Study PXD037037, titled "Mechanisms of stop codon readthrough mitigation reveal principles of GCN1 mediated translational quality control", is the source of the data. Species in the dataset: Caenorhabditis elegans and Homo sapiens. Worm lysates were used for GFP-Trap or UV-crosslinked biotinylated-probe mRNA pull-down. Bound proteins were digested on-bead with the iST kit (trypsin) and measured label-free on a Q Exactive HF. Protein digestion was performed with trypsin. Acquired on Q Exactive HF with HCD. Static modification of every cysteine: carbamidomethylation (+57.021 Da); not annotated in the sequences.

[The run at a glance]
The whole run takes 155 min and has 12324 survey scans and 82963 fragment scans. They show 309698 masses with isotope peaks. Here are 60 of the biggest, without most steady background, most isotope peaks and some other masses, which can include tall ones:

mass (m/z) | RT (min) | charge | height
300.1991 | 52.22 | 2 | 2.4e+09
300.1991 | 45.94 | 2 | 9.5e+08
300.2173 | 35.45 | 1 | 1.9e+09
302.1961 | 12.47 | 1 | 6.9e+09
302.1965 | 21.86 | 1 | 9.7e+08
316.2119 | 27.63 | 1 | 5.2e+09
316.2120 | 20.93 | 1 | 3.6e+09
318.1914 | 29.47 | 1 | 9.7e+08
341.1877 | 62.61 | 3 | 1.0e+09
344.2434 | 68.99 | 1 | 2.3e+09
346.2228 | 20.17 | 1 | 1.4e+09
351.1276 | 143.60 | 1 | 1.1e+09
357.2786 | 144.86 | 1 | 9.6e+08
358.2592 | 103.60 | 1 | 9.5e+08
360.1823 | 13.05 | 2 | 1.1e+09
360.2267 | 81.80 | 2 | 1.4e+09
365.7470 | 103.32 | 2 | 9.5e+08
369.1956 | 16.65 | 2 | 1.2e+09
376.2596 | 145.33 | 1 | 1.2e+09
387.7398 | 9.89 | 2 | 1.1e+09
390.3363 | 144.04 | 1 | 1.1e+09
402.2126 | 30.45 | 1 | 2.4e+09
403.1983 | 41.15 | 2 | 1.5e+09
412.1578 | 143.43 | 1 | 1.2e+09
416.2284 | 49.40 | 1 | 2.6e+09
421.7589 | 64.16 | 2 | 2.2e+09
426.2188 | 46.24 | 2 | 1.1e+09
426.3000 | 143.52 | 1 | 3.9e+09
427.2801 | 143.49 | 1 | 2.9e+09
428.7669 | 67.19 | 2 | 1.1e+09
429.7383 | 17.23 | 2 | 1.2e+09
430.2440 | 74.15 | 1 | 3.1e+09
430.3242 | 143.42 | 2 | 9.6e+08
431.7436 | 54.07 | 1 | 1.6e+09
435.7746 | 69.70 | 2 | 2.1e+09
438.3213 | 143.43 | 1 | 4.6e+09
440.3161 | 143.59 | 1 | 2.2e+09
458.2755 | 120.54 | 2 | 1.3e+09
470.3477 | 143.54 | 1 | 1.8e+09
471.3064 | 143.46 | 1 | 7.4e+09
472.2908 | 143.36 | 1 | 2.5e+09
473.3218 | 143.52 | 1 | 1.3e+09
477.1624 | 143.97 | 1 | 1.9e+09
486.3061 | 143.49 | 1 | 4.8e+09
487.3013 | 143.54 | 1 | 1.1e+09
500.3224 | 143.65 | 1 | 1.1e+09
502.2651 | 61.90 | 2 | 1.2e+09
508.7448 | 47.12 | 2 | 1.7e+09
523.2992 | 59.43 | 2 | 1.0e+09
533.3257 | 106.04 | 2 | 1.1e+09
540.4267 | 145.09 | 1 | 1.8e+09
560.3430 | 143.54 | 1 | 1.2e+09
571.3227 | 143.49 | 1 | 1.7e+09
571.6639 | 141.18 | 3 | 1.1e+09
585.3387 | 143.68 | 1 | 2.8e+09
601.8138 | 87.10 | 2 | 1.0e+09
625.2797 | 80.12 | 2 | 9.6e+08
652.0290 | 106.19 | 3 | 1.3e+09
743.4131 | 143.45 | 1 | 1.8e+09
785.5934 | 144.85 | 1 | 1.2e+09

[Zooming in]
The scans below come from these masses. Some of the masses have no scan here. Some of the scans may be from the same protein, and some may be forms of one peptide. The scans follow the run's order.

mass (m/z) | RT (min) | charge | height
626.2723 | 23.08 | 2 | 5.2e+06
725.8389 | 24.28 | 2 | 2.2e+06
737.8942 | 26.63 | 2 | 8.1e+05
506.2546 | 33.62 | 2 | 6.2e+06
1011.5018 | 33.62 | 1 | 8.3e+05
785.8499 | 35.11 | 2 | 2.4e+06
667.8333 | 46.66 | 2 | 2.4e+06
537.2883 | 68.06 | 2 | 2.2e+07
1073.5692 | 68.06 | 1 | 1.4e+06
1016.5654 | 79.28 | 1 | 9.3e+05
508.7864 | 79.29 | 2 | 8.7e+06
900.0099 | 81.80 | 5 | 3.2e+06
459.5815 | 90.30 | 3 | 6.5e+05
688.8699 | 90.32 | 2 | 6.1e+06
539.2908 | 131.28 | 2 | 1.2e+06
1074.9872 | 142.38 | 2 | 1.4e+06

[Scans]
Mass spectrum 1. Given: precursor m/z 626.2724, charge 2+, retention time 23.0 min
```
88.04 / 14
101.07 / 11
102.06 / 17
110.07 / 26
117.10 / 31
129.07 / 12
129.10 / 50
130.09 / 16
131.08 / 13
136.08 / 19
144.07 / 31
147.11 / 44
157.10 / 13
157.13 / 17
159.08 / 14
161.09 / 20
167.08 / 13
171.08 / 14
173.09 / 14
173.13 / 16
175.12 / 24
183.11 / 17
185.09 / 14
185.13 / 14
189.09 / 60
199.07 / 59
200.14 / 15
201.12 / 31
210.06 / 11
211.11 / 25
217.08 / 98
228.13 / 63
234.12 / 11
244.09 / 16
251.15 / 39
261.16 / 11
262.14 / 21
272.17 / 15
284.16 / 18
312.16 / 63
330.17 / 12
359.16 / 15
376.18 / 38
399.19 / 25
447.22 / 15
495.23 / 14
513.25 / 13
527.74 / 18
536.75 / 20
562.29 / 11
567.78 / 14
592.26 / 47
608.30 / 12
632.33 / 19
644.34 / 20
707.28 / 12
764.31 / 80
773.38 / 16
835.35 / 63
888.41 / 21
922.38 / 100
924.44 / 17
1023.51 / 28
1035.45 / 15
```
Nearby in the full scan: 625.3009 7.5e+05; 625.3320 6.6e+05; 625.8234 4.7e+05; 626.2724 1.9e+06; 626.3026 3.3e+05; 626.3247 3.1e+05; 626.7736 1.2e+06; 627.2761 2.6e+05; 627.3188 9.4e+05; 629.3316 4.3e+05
Matches:
1. DTLSAGDSENDK (99%)
Protein: fumarate reductase (NADH) (CELE_F48E8.3, Q09567)
Annotated peaks: 147.11 (y1 +K) | 262.14 (y2 +D) | 376.18 (y3 +N) | 592.26 (y5 +SE) | 707.28 (y6 +D) | 764.31 (y7 +G) | 835.35 (y8 +A) | 922.38 (y9 +S) | 1035.45 (y10 +L) | 217.08 (b2 +DT) | 330.17 (b3 +L) | 129.10 (y1-H2O) | 130.09 (y1-NH3) | 359.16 (y3-NH3) | 199.07 (b2-H2O) | 312.16 (b3-H2O) | 399.19 (b4-H2O) | 88.04 (a1) | 189.09 (a2) | 101.07 (internal AG-CO) | 129.07 (internal AG) | 131.08 (internal SA-CO) | 159.08 (internal SA) | 173.13 (internal LS-CO) | 183.11 (internal LS-H2O) | 201.12 (internal LS) | 244.09 (internal EN) | 102.06 (immonium E)

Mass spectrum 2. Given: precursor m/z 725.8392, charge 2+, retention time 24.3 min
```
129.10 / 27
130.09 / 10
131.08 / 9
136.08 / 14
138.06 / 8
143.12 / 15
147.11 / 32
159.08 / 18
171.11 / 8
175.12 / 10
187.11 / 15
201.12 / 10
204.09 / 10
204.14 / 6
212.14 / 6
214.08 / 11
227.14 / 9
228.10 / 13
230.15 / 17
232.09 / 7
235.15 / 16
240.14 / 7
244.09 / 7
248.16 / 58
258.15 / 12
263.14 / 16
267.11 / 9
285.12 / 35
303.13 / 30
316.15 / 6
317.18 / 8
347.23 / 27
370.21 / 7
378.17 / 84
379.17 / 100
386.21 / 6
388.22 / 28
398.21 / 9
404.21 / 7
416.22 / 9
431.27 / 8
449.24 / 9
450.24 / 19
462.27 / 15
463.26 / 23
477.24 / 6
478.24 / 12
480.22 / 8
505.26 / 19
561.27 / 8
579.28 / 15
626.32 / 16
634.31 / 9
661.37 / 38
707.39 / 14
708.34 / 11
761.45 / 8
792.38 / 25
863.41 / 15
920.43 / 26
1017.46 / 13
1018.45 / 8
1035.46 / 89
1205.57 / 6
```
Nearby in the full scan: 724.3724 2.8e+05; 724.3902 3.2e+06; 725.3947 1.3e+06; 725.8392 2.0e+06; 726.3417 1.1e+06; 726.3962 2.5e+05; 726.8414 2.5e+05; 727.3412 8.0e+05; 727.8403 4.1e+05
Matches:
1. ASSGIN[Deamidated]GAGTETQEK (99%)
Protein: fumarate reductase (NADH) (CELE_F48E8.3, Q09567)
Annotated peaks: 147.11 (y1 +K) | 404.21 (y3 +QE) | 505.26 (y4 +T) | 634.31 (y5 +E) | 792.38 (y7 +GT) | 863.41 (y8 +A) | 920.43 (y9 +G) | 1035.46 (y10 +N[Deamidated]) | 1205.57 (y12 +GI) | 159.08 (b2 +AS) | 303.13 (b4 +SG) | 416.22 (b5 +I) | 129.10 (y1-H2O) | 130.09 (y1-NH3) | 258.15 (y2-H2O) | 386.21 (y3-H2O) | 1017.46 (y10-H2O) | 1018.45 (y10-NH3) | 228.10 (b3-H2O) | 285.12 (b4-H2O) | 398.21 (b5-H2O) | 131.08 (a2) | 388.22 (a5) | 214.08 (internal SSG-H2O) | 232.09 (internal SSG) | 244.09 (internal N[Deamidated]GA)

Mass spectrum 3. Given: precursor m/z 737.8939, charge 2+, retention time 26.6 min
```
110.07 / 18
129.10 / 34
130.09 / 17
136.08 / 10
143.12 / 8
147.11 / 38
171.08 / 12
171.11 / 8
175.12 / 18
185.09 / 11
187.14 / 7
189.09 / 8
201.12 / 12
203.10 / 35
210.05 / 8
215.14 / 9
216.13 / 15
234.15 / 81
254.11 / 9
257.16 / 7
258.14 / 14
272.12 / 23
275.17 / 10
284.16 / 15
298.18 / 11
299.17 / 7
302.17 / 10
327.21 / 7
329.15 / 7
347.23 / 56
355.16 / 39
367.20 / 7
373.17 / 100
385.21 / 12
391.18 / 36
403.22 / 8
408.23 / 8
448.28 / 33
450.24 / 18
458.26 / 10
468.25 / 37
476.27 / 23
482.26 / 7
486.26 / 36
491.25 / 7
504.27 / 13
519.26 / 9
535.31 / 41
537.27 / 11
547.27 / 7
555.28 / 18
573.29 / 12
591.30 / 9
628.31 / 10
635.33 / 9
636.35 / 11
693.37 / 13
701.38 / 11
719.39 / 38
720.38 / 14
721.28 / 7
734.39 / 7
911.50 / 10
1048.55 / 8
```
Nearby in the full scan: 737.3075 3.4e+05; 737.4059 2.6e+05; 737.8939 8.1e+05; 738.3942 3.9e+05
Matches:
1. GLQQHAVIHTDQK (99%)
Protein: Zinc finger protein lsy-2 (lsy-2, Q9N5S3)
Annotated peaks: 147.11 (y1 +K) | 275.17 (y2 +Q) | 491.25 (y4 +TD) | 628.31 (y5 +H) | 911.50 (y8 +AVI) | 1048.55 (y9 +H) | 171.11 (b2 +GL) | 299.17 (b3 +Q) | 635.33 (b6 +QHA) | 734.39 (b7 +V) | 129.10 (y1-H2O) | 130.09 (y1-NH3) | 257.16 (y2-H2O) | 258.14 (y2-NH3) | 373.17 (y3-NH3) | 143.12 (a2) | 110.07 (immonium H)

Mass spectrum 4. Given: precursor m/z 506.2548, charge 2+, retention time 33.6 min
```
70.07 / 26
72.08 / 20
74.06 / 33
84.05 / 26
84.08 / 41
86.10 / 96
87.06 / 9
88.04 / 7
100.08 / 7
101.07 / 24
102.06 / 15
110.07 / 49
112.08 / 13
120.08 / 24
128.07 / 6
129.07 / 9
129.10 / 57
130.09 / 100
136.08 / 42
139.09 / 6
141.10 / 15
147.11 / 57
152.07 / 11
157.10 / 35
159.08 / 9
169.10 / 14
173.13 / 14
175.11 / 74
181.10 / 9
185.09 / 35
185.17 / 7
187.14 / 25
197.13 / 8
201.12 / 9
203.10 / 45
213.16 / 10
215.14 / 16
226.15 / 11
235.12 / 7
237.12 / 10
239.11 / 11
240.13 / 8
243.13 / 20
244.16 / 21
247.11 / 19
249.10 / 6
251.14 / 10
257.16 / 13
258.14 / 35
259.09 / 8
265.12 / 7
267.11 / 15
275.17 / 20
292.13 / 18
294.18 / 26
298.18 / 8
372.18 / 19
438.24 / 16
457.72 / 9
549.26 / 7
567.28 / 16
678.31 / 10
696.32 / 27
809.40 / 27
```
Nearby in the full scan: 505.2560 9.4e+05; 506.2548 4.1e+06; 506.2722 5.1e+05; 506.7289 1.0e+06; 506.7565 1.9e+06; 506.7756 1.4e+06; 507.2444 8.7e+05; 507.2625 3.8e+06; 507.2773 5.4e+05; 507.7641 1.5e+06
Matches:
1. TTLEEYQK (99%)
Protein: fumarate reductase (NADH) (CELE_F48E8.3, Q09567)
Annotated peaks: 147.11 (y1 +K) | 275.17 (y2 +Q) | 438.24 (y3 +Y) | 567.28 (y4 +E) | 696.32 (y5 +E) | 809.40 (y6 +L) | 203.10 (b2 +TT) | 129.10 (y1-H2O) | 130.09 (y1-NH3) | 257.16 (y2-H2O) | 258.14 (y2-NH3) | 549.26 (y4-H2O) | 678.31 (y5-H2O) | 185.09 (b2-H2O) | 298.18 (b3-H2O) | 74.06 (a1) | 175.11 (a2) | 187.14 (internal TL-CO) | 197.13 (internal TL-H2O) | 215.14 (internal TL) | 243.13 (internal LE) | 259.09 (internal EE) | 292.13 (internal YQ) | 372.18 (internal LEE) | 84.05 (immonium E-H2O) | 84.08 (immonium K-NH3) | 86.10 (immonium L/I) | 101.07 (immonium Q) | 102.06 (immonium E) | 136.08 (immonium Y)

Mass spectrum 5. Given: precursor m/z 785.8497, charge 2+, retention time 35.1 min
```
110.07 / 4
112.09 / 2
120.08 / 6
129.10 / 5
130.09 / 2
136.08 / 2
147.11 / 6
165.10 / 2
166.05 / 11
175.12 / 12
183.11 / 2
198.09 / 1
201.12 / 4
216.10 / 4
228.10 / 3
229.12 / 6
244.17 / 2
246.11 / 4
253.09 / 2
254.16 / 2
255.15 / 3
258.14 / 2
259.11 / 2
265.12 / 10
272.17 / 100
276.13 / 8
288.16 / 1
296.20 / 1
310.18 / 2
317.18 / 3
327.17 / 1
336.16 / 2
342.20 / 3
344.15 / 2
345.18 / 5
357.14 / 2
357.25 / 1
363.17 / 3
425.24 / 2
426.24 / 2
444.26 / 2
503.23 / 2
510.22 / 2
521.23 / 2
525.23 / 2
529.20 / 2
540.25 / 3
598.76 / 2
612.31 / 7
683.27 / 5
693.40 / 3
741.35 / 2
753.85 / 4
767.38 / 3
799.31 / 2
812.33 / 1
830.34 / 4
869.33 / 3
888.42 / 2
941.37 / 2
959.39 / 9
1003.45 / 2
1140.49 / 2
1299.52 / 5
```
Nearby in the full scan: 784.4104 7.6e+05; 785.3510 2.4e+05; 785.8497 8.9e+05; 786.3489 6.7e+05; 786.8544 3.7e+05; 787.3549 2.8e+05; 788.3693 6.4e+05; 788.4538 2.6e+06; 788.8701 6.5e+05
Matches:
1. TNQSHDFEPGADPR (99%)
Protein: Transmembrane matrix receptor MUP-4 (mup-4, Q21281)
Annotated peaks: 175.12 (y1 +R) | 272.17 (y2 +P) | 612.31 (y6) | 741.35 (y7 +E) | 888.42 (y8 +F) | 1003.45 (y9 +D) | 216.10 (b2 +TN) | 344.15 (b3 +Q) | 683.27 (b6 +SHD) | 830.34 (b7 +F) | 959.39 (b8 +E) | 1299.52 (b12) | 254.16 (y2-H2O) | 255.15 (y2-NH3) | 198.09 (b2-H2O) | 812.33 (b7-H2O) | 941.37 (b8-H2O) | 253.09 (internal HD) | 529.20 (internal HDFE) | 110.07 (immonium H) | 112.09 (immonium R-NH3) | 120.08 (immonium F)

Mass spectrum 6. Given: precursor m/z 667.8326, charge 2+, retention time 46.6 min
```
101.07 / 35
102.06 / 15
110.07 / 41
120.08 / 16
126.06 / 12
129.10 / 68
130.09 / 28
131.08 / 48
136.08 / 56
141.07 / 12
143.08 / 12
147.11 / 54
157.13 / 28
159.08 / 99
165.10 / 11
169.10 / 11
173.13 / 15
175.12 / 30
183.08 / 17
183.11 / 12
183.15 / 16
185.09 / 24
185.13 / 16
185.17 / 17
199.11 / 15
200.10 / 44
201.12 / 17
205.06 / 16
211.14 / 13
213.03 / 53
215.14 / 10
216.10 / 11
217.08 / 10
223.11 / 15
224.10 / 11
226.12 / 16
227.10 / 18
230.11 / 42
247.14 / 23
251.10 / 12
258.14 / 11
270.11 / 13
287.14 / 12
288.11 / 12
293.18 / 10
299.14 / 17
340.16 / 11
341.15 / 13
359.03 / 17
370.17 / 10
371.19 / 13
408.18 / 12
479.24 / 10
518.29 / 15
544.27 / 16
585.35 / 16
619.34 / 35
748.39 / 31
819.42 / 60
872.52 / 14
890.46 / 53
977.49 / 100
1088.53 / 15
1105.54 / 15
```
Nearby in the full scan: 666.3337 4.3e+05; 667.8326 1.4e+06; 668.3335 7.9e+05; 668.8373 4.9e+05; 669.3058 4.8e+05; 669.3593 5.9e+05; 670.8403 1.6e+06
Matches:
1. SAAQSAAETRTEL (99%)
Protein: fumarate reductase (NADH) (CELE_F48E8.3, Q09567)
Annotated peaks: 518.29 (y4) | 619.34 (y5 +T) | 748.39 (y6 +E) | 819.42 (y7 +A) | 890.46 (y8 +A) | 977.49 (y9 +S) | 1105.54 (y10 +Q) | 159.08 (b2 +SA) | 230.11 (b3 +A) | 1088.53 (y10-NH3) | 544.27 (y10-H2O++) | 141.07 (b2-H2O) | 340.16 (b4-H2O) | 341.15 (b4-NH3) | 131.08 (a2) | 287.14 (internal AQS) | 101.07 (immonium Q) | 102.06 (immonium E)

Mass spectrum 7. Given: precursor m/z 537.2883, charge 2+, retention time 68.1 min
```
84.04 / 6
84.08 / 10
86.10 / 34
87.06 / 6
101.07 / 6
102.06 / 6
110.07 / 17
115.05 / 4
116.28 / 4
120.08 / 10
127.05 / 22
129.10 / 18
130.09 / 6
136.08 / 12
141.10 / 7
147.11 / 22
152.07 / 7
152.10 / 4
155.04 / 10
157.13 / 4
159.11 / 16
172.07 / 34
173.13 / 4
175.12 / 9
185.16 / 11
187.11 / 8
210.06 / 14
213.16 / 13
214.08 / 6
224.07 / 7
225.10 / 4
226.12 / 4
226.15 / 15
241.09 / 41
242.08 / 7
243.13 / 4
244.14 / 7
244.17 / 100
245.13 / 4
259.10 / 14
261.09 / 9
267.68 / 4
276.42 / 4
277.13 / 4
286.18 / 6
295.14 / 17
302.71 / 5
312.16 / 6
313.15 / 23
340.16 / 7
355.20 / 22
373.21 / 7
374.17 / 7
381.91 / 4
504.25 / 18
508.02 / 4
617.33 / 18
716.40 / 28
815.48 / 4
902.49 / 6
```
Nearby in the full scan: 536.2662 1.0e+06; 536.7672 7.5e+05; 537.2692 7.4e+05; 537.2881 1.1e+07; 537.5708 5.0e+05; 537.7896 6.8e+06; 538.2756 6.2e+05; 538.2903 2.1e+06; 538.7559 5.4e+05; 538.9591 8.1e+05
Matches:
1. GNSVVIMEPK (99%)
Protein: Probable small nuclear ribonucleoprotein G (snr-7, Q9N4G9)
Annotated peaks: 147.11 (y1 +K) | 244.17 (y2 +P) | 373.21 (y3 +E) | 504.25 (y4 +M) | 617.33 (y5 +I) | 716.40 (y6 +V) | 815.48 (y7 +V) | 902.49 (y8 +S) | 172.07 (b2 +GN) | 259.10 (b3 +S) | 129.10 (y1-H2O) | 130.09 (y1-NH3) | 226.15 (y2-H2O) | 355.20 (y3-H2O) | 155.04 (b2-NH3) | 241.09 (b3-H2O) | 242.08 (b3-NH3) | 340.16 (b4-H2O) | 159.11 (internal SV-CO) | 185.16 (internal VI-CO) | 187.11 (internal SV) | 213.16 (internal VI) | 245.13 (internal IM) | 261.09 (internal ME) | 286.18 (internal SVV) | 374.17 (internal IME) | 84.04 (immonium E-H2O) | 84.08 (immonium K-NH3) | 86.10 (immonium L/I) | 87.06 (immonium N) | 102.06 (immonium E)

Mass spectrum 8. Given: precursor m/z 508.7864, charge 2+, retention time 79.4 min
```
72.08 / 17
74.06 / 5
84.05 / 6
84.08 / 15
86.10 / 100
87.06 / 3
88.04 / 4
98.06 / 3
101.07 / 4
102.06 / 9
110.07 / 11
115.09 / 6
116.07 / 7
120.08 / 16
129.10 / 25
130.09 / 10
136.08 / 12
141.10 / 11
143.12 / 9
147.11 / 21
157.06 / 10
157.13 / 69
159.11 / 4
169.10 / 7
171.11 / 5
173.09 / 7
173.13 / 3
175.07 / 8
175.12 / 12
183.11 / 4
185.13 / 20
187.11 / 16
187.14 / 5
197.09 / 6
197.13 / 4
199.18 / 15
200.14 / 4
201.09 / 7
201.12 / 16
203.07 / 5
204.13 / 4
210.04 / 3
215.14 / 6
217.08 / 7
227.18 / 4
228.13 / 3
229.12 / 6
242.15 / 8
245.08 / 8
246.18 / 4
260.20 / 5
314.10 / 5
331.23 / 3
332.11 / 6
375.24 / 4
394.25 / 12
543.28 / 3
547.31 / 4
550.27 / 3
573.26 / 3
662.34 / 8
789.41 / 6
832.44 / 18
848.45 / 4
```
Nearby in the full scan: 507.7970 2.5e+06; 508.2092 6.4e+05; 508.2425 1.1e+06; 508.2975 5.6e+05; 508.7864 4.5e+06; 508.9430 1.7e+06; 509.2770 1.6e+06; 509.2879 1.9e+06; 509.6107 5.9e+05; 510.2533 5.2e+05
Matches:
1. ALGIDESAIK (99%)
Protein: fumarate reductase (NADH) (CELE_F48E8.3, Q09567)
Annotated peaks: 147.11 (y1 +K) | 260.20 (y2 +I) | 331.23 (y3 +A) | 547.31 (y5 +ES) | 662.34 (y6 +D) | 832.44 (y8 +GI) | 185.13 (b2 +AL) | 242.15 (b3 +G) | 129.10 (y1-H2O) | 130.09 (y1-NH3) | 157.13 (a2) | 143.12 (internal LG-CO) | 171.11 (internal LG) | 201.12 (internal ID-CO) | 217.08 (internal ES) | 229.12 (internal ID) | 245.08 (internal DE) | 314.10 (internal DES-H2O) | 332.11 (internal DES) | 84.05 (immonium E-H2O) | 84.08 (immonium K-NH3) | 86.10 (immonium L/I) | 88.04 (immonium D) | 102.06 (immonium E)

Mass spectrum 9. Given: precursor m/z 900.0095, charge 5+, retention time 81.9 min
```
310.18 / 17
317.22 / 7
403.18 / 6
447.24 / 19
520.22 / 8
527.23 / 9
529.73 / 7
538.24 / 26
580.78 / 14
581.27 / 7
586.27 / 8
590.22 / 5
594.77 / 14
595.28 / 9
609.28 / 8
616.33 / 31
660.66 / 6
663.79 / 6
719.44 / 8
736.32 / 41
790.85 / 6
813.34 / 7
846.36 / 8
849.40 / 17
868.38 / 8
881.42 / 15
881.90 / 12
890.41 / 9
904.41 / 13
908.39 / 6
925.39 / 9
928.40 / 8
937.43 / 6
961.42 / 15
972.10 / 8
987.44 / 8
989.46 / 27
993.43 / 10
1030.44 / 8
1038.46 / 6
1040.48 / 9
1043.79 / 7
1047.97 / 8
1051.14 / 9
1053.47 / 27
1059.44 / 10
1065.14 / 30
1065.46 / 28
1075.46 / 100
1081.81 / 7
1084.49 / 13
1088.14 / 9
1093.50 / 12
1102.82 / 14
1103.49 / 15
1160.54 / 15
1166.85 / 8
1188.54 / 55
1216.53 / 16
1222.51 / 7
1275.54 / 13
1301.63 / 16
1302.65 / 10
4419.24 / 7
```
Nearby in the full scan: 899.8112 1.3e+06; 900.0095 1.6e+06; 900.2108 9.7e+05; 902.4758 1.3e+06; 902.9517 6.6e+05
Matches:
1. TTTVRDDDGNIISQSQTISHGNPHETDTEQYGM[Oxidation]ISSDHYK at M+2 (80%)
2. TTTVRDDDGNIISQSQTISHGN[Deamidated]PHETDTEQYGM[Oxidation]ISSDHYK at M+1 (5%)
Protein: Transmembrane matrix receptor MUP-4 (mup-4, Q21281)
Annotated peaks (top candidate): 310.18 (y2 +YK) | 447.24 (y3 +H) | 736.32 (y6 +SSD) | 849.40 (y7 +I) | 1053.47 (y9 +GM[Oxidation]) | 527.23 (y9++) | 1216.53 (y10 +Y) | 993.43 (y26+++) | 1065.14 (y28+++ +SQ) | 1102.82 (y29+++ +I) | 904.41 (b8) | 961.42 (b9 +G) | 1075.46 (b10 +N) | 538.24 (b10++) | 1188.54 (b11 +I) | 594.77 (b11++) | 1301.63 (b12 +I) | 1093.50 (b30+++) | 1166.85 (b32+++ +YG) | 989.46 (y9-CH4SO) | 663.79 (y11-H2O++) | 1222.51 (y21-H2O++) | 529.73 (b10-NH3++) | 586.27 (b11-NH3++) | 403.18 (internal ISSD)

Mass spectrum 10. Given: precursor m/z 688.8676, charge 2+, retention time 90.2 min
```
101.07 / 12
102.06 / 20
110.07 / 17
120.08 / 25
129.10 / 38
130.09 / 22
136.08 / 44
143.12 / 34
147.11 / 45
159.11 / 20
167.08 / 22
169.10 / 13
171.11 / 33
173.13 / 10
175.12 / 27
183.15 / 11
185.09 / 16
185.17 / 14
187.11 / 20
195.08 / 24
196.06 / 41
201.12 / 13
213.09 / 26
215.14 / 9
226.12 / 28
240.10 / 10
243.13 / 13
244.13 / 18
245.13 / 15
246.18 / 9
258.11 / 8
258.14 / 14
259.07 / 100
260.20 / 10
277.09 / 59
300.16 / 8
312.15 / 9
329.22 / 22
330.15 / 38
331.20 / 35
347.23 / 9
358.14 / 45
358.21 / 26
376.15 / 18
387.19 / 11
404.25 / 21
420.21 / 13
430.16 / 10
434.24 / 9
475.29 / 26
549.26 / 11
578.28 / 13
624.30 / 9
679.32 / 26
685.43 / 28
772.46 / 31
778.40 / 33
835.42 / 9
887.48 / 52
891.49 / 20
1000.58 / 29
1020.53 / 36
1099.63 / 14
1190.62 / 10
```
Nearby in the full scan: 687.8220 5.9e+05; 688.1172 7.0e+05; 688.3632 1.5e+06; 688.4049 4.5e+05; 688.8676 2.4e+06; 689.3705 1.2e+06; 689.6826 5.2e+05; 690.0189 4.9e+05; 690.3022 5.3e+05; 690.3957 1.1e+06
Matches:
1. VSGIEIVTSASGEK (99%)
Protein: fumarate reductase (NADH) (CELE_F48E8.3, Q09567)
Annotated peaks: 147.11 (y1 +K) | 420.21 (y4 +SGE) | 578.28 (y6 +SA) | 679.32 (y7 +T) | 778.40 (y8 +V) | 891.49 (y9 +I) | 1020.53 (y10 +E) | 1190.62 (y12 +GI) | 187.11 (b2 +VS) | 244.13 (b3 +G) | 129.10 (y1-H2O) | 130.09 (y1-NH3) | 258.14 (y2-H2O) | 169.10 (b2-H2O) | 226.12 (b3-H2O) | 159.11 (a2) | 300.16 (internal GIE) | 387.19 (internal SGIE) | 102.06 (immonium E)

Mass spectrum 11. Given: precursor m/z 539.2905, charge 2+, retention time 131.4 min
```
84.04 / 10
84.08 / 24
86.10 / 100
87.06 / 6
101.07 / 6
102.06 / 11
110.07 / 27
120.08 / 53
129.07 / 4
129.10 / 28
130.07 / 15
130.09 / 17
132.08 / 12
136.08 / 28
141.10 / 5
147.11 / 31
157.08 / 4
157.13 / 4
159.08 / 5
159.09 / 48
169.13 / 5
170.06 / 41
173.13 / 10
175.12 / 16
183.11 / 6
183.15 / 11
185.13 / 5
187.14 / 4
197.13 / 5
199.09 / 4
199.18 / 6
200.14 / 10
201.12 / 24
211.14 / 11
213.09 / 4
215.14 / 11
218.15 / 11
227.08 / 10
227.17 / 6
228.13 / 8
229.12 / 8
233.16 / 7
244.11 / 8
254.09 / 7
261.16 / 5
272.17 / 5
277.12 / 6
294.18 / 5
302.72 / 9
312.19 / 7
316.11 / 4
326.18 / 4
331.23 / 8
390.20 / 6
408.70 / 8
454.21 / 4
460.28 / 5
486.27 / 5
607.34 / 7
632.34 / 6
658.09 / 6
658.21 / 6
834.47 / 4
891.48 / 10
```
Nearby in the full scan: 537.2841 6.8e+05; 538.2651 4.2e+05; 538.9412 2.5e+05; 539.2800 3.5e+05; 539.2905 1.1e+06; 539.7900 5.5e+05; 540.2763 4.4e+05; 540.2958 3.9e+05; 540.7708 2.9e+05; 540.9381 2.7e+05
Matches:
1. WGNLFEIAK (99%)
Protein: Zinc finger protein lsy-2 (lsy-2, Q9N5S3)
Annotated peaks: 147.11 (y1 +K) | 218.15 (y2 +A) | 331.23 (y3 +I) | 460.28 (y4 +E) | 607.34 (y5 +F) | 834.47 (y7 +NL) | 891.48 (y8 +G) | 244.11 (b2 +WG) | 129.10 (y1-H2O) | 130.09 (y1-NH3) | 200.14 (y2-H2O) | 201.12 (y2-NH3) | 454.21 (b4-NH3) | 157.13 (internal IA-CO) | 185.13 (internal IA) | 228.13 (internal NL) | 233.16 (internal LF-CO) | 261.16 (internal LF) | 277.12 (internal FE) | 390.20 (internal LFE) | 84.04 (immonium E-H2O) | 84.08 (immonium K-NH3) | 86.10 (immonium L/I) | 87.06 (immonium N) | 102.06 (immonium E) | 120.08 (immonium F) | 159.09 (immonium W)

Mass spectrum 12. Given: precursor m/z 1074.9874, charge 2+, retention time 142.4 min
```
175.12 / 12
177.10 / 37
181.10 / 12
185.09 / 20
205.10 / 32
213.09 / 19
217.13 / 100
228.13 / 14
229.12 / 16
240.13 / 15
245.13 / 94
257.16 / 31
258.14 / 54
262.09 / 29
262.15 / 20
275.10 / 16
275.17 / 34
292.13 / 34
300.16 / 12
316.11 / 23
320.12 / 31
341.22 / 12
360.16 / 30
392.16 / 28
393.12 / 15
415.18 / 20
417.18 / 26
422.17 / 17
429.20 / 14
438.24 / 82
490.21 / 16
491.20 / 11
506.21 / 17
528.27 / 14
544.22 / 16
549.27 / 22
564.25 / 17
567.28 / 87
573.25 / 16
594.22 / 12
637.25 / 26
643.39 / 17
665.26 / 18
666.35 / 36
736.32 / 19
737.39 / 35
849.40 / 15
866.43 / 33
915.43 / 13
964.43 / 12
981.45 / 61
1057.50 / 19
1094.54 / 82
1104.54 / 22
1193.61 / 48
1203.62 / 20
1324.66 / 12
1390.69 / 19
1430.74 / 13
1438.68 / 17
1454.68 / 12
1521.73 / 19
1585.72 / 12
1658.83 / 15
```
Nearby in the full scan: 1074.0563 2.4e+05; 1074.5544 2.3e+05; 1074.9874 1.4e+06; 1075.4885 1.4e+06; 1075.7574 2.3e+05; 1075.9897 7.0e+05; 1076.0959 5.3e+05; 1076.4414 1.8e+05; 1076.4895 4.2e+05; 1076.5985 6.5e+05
Matches:
1. GFDPFM[Oxidation]NMVIDEAVEYQK (75%)
2. GFDPFMNM[Oxidation]VIDEAVEYQK (20%)
Protein: Probable small nuclear ribonucleoprotein G (snr-7, Q9N4G9)
Annotated peaks (top candidate): 275.17 (y2 +QK) | 438.24 (y3 +Y) | 567.28 (y4 +E) | 666.35 (y5 +V) | 866.43 (y7 +EA) | 981.45 (y8 +D) | 1094.54 (y9 +I) | 1193.61 (y10 +V) | 1324.66 (y11 +M) | 1438.68 (y12 +N) | 1585.72 (y13 +M[Oxidation]) | 915.43 (y15++ +PF) | 205.10 (b2 +GF) | 320.12 (b3 +D) | 417.18 (b4 +P) | 564.25 (b5 +F) | 257.16 (y2-H2O) | 258.14 (y2-NH3) | 549.27 (y4-H2O) | 849.40 (y7-NH3) | 964.43 (y8-NH3) | 1521.73 (y13-CH4SO) | 177.10 (a2) | 292.13 (a3) | 185.09 (internal DP-CO) | 213.09 (internal DP) | 217.13 (internal PF-CO) | 229.12 (internal ID) | 245.13 (internal PF) | 262.09 (internal M[Oxidation]N) | 300.16 (internal EAV) | 316.11 (internal DEA) | 360.16 (internal FDP) | 392.16 (internal PFM[Oxidation]) | 415.18 (internal DEAV) | 429.20 (internal IDEA) | 506.21 (internal PFM[Oxidation]N) | 637.25 (internal PFM[Oxidation]NM) | 736.32 (internal PFM[Oxidation]NMV)

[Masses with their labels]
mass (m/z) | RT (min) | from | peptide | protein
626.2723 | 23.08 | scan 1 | DTLSAGDSENDK | fumarate reductase (NADH) (Q09567)
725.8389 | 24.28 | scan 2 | ASSGIN[Deamidated]GAGTETQEK | fumarate reductase (NADH) (Q09567)
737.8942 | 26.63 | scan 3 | GLQQHAVIHTDQK | lsy-2
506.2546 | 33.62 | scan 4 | TTLEEYQK | fumarate reductase (NADH) (Q09567)
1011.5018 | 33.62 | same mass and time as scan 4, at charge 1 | TTLEEYQK | fumarate reductase (NADH) (Q09567)
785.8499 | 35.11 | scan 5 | TNQSHDFEPGADPR | mup-4
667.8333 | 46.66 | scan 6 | SAAQSAAETRTEL | fumarate reductase (NADH) (Q09567)
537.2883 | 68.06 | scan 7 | GNSVVIMEPK | snr-7
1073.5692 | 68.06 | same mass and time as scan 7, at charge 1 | GNSVVIMEPK | snr-7
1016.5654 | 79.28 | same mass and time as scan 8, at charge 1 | ALGIDESAIK | fumarate reductase (NADH) (Q09567)
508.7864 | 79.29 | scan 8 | ALGIDESAIK | fumarate reductase (NADH) (Q09567)
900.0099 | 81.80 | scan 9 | TTTVRDDDGNIISQSQTISHGNPHETDTEQYGM[Oxidation]ISSDHYK at M+2 (uncertain) | mup-4
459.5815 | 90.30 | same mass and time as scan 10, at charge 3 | VSGIEIVTSASGEK | fumarate reductase (NADH) (Q09567)
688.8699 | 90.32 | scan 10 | VSGIEIVTSASGEK | fumarate reductase (NADH) (Q09567)
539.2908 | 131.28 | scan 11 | WGNLFEIAK | lsy-2
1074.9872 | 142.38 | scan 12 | GFDPFM[Oxidation]NMVIDEAVEYQK (site uncertain) | snr-7

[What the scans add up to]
- Scans 1, 2, 4, 6, 8 and 10: 6 peptides of fumarate reductase (NADH) (CELE_F48E8.3, Q09567). These scans cover residues 50-64, 77-88, 181-194, 369-386 and 481-493 of its 493 residues.
- Scans 3 and 11: 2 peptides of Zinc finger protein lsy-2 (lsy-2, Q9N5S3). These scans cover residues 92-104 and 249-257 of its 365 residues.
- Scans 5 and 9: 2 peptides of Transmembrane matrix receptor MUP-4 (mup-4, Q21281). These scans cover residues 1968-2007 and 2069-2082 of its 2104 residues.
- Scans 7 and 12: 2 peptides of Probable small nuclear ribonucleoprotein G (snr-7, Q9N4G9). These scans cover residues 33-50 and 64-73 of its 77 residues.